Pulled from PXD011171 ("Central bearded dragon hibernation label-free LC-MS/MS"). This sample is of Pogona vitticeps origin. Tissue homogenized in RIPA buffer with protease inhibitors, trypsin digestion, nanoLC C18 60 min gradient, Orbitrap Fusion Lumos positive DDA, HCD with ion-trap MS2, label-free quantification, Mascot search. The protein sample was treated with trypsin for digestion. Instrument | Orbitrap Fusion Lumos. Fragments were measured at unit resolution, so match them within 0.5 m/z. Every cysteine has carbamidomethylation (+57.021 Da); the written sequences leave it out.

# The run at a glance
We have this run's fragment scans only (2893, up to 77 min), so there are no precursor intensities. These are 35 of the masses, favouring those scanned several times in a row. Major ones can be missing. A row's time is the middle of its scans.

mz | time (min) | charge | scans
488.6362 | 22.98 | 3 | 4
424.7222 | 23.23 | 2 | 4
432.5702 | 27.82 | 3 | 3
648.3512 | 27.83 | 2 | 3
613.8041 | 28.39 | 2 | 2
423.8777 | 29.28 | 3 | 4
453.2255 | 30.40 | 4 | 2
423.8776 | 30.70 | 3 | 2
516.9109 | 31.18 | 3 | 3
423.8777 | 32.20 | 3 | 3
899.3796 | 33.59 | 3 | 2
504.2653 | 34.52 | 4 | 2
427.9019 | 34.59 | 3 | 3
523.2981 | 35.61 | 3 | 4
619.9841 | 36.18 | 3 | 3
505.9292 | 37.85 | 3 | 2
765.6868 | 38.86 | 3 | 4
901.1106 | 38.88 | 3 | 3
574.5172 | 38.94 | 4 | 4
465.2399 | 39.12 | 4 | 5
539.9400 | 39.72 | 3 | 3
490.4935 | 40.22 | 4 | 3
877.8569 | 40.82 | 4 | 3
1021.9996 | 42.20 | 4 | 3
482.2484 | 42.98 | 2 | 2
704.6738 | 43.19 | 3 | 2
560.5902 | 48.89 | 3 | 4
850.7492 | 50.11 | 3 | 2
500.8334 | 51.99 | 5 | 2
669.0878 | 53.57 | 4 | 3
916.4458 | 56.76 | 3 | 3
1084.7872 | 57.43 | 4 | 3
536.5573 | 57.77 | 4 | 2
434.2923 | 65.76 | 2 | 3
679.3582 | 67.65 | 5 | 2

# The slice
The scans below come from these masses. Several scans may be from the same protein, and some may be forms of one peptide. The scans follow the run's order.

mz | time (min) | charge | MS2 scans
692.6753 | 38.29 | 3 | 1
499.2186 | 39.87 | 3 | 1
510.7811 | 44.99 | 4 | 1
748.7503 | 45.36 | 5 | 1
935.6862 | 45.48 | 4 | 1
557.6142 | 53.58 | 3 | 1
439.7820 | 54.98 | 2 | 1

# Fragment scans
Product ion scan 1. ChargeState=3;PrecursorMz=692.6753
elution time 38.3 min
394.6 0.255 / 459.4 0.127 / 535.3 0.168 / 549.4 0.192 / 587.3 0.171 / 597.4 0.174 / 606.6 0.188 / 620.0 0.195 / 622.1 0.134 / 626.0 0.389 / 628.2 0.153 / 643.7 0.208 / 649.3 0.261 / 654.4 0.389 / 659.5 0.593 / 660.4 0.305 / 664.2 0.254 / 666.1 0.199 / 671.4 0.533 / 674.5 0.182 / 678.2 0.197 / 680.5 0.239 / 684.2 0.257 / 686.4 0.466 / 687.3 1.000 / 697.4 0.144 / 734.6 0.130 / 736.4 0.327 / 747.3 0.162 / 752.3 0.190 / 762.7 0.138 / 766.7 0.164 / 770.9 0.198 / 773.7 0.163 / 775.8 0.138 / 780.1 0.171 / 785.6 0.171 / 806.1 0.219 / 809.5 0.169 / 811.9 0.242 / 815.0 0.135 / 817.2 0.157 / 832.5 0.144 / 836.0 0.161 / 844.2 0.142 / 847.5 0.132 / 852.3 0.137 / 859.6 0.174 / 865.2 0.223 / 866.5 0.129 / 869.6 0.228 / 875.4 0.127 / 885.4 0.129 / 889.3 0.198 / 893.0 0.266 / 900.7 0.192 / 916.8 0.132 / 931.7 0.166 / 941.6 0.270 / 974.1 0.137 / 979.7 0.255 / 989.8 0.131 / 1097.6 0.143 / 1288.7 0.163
Best candidate: KLQRELEEANESNAAMSR
How sure: high
Other candidates: nothing close
Fragment annotation:
mz,ion
535.3,y5
549.4,b9^2+
606.6,b10^2+
649.3,y6
736.4,y7
775.8,y14^2+
979.7,y9
1097.6,b9

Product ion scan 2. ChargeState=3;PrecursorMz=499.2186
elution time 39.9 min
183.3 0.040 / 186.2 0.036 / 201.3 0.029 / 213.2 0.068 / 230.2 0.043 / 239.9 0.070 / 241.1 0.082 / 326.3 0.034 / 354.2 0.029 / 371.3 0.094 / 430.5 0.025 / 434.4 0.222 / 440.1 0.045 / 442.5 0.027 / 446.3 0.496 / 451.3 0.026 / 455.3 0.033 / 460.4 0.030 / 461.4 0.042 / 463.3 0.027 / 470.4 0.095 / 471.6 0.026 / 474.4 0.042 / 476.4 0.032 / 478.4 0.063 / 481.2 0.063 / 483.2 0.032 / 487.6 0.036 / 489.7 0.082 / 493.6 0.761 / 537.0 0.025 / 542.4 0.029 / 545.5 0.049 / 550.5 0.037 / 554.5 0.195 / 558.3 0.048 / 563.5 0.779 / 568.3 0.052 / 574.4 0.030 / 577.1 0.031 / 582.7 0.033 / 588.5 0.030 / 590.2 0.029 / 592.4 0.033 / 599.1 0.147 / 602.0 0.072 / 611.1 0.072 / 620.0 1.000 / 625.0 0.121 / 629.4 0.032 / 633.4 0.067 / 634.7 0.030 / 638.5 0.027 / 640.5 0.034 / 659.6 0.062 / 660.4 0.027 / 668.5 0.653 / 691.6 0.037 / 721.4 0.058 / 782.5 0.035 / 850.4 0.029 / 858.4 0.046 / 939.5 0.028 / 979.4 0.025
Best candidate: no peptide assigned

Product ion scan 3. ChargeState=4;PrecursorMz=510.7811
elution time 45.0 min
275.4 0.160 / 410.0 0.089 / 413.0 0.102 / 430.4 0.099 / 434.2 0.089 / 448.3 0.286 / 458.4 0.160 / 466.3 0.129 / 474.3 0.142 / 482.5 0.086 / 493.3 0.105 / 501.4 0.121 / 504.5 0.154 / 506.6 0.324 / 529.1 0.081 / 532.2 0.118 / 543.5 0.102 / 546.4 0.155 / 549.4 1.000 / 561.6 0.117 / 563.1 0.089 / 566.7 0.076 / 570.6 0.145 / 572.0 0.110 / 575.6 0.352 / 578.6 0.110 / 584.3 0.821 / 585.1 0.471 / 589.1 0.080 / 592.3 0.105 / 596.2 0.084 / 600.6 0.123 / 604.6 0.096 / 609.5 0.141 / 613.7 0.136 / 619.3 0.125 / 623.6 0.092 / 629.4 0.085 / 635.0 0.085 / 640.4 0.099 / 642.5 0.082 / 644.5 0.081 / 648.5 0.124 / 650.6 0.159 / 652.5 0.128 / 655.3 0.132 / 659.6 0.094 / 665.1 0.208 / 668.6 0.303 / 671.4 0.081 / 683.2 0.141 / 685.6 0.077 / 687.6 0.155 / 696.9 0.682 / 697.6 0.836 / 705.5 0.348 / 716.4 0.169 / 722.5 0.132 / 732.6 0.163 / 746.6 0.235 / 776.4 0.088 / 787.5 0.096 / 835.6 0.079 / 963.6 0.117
Best candidate: GGSDLKIVRPGSPAGVTCIR
How sure: very high
Other candidates: nothing close
Fragment annotation:
mz,ion
275.4,y4^2+
430.4,b5 or y3-H2O
448.3,y3
506.6,precursor-H2O^4+
549.4,y4
575.6,y16^3+ or b12-H2O^2+
584.3,b12^2+
648.5,y5
668.6,b14^2+
671.4,b7
685.6,y13^2+
696.9,b15^2+
705.5,y6
746.6,b16^2+
776.4,y7
963.6,y18^2+

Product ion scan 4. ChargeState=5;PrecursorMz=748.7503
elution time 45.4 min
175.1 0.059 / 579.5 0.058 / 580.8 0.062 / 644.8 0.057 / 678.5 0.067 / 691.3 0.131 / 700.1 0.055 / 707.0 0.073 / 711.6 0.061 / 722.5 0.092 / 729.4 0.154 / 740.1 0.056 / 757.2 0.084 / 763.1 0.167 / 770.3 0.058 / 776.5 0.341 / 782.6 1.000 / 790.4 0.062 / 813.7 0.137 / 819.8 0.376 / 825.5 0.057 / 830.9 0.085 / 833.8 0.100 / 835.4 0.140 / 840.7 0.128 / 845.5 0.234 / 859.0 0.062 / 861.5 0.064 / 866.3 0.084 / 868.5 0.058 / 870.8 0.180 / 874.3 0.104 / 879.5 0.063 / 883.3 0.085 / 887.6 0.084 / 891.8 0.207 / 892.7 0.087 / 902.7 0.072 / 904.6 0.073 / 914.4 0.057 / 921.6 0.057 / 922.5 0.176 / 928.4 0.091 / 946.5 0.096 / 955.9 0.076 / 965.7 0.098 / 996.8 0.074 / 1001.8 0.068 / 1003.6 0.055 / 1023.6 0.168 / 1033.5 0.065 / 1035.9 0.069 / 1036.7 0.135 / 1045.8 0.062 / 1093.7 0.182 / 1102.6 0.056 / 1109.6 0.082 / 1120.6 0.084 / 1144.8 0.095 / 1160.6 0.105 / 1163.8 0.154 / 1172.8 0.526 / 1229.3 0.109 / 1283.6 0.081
Best candidate: SSSTGGEKLGESYIGTDCEDIHQKHTSGAQSGIFR
How sure: very high
Other candidates: nothing close
Fragment annotation:
mz,ion
579.5,y5
580.8,y11^2+
644.8,y12^2+
691.3,y18^3+
729.4,y19^3+
819.8,y22^3+
835.4,y8 or b17^2+
874.3,y23^3+
891.8,y16^2+
922.5,y9
946.5,y25^3+
1023.6,y10
1033.5,b11
1045.8,y28^3+
1093.7,y19^2+
1120.6,b12
1160.6,y11
1163.8,y21-H2O^2+
1172.8,y21^2+
1229.3,y22^2+
1283.6,b13

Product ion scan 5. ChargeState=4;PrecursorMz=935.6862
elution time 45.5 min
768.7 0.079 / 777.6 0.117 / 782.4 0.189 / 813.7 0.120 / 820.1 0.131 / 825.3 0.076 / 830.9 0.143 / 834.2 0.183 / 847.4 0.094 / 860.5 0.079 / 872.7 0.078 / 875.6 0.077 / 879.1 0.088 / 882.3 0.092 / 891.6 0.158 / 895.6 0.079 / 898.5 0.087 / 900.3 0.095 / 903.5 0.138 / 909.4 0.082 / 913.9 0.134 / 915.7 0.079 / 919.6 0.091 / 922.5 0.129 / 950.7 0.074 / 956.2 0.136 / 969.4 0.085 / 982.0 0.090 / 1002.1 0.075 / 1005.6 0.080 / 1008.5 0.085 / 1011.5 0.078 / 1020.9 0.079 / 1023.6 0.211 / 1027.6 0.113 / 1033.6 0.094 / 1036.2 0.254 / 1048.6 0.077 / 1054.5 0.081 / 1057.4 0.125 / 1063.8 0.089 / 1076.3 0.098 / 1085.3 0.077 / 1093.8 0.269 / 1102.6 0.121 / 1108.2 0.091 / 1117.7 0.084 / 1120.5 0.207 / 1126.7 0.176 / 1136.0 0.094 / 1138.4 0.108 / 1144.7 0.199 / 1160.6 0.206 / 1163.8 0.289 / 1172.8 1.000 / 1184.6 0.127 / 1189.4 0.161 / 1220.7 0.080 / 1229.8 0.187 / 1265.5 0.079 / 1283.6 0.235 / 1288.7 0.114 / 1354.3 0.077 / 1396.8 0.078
The same neutral mass as scan 4, at another charge and at about the same time. Recurring here: that scan's b11, b12, b13, y9, y10, y11, y16^2+ and y21^2+.
Best candidate: SSSTGGEKLGESYIGTDCEDIHQKHTSGAQSGIFR
How sure: very high
Other candidates: nothing close
Fragment annotation:
mz,ion
847.4,b9
891.6,y16^2+
915.7,b18^2+
922.5,y9
956.2,y17^2+
1005.6,y10-H2O or a11
1023.6,y10
1033.6,b11
1036.2,y18^2+
1120.5,b12
1160.6,y11
1172.8,y21^2+
1265.5,b13-H2O
1283.6,b13
1288.7,y12
1354.3,y24^2+
1396.8,b14

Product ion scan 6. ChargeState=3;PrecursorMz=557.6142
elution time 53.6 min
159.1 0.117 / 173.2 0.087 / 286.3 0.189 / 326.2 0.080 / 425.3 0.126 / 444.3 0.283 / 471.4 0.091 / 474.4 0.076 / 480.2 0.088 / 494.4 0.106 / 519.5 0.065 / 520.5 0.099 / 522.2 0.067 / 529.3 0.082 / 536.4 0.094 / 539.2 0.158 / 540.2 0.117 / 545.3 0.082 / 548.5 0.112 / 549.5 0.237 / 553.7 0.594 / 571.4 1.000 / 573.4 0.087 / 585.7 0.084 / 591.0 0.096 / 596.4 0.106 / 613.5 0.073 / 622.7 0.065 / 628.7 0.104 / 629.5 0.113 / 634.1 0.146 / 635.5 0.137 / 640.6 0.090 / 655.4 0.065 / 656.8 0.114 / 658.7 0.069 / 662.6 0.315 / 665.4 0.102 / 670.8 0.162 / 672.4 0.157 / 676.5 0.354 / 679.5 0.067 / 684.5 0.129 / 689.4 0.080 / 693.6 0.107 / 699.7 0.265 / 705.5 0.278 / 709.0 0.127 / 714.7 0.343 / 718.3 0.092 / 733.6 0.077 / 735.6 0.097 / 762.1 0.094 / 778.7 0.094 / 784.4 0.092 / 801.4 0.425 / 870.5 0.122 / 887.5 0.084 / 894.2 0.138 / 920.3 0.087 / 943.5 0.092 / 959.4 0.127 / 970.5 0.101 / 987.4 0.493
Best candidate: NSSHFVEWIPNNVK
How sure: very high
Other candidates: nothing close
Fragment annotation:
mz,ion
159.1,W immonium
286.3,y5^2+
474.4,y4
494.4,b8^2+
545.3,a5
571.4,y5
573.4,b5
655.4,b6-NH3
672.4,b6
684.5,y6
735.6,y12^2+
801.4,b7
870.5,y7
987.4,b8

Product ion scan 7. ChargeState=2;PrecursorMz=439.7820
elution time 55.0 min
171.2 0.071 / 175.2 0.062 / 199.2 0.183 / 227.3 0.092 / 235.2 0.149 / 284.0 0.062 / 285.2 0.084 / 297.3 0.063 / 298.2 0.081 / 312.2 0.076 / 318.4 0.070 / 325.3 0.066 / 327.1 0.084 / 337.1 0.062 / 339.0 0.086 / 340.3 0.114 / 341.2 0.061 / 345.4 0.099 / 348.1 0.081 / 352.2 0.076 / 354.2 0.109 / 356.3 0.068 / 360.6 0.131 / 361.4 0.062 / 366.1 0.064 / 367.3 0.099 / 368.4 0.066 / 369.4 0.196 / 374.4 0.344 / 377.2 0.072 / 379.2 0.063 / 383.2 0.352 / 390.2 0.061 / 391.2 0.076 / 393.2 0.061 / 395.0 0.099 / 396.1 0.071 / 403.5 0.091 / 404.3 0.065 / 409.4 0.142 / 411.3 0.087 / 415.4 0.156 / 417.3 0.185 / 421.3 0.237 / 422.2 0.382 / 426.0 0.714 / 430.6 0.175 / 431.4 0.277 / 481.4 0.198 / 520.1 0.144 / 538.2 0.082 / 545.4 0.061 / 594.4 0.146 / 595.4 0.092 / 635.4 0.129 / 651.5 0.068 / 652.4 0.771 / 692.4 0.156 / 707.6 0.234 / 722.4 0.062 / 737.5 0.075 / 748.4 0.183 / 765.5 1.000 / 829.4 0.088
Best candidate: AVLVIAHR
How sure: moderate
Other candidates: nothing close
Fragment annotation:
mz,ion
171.2,b2
175.2,y1
284.0,b3
298.2,y5^2+
312.2,y2
383.2,y3

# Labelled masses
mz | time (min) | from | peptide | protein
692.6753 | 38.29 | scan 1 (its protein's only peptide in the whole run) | KLQRELEEANESNAAMSR | Myosin-11 isoform X1 (A0A6J0UTM6) (rests on one peptide)
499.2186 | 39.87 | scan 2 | unknown | -
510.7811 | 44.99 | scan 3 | GGSDLKIVRPGSPAGVTCIR | FGA
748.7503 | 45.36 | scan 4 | SSSTGGEKLGESYIGTDCEDIHQKHTSGAQSGIFR | FGA
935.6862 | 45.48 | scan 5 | SSSTGGEKLGESYIGTDCEDIHQKHTSGAQSGIFR | FGA
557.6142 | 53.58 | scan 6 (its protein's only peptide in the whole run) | NSSHFVEWIPNNVK | TUBB1 (rests on one peptide)
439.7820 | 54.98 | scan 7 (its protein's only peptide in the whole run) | AVLVIAHR (uncertain) | Antigen peptide transporter 2-like (A0ABM5FDC5), if the peptide is right (rests on one peptide)

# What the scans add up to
- Scans 3, 4 and 5: 2 peptides of Fibrinogen alpha chain (FGA, A0A6J0SKZ0). These scans cover residues 311-330 and 504-538 of its 755 residues.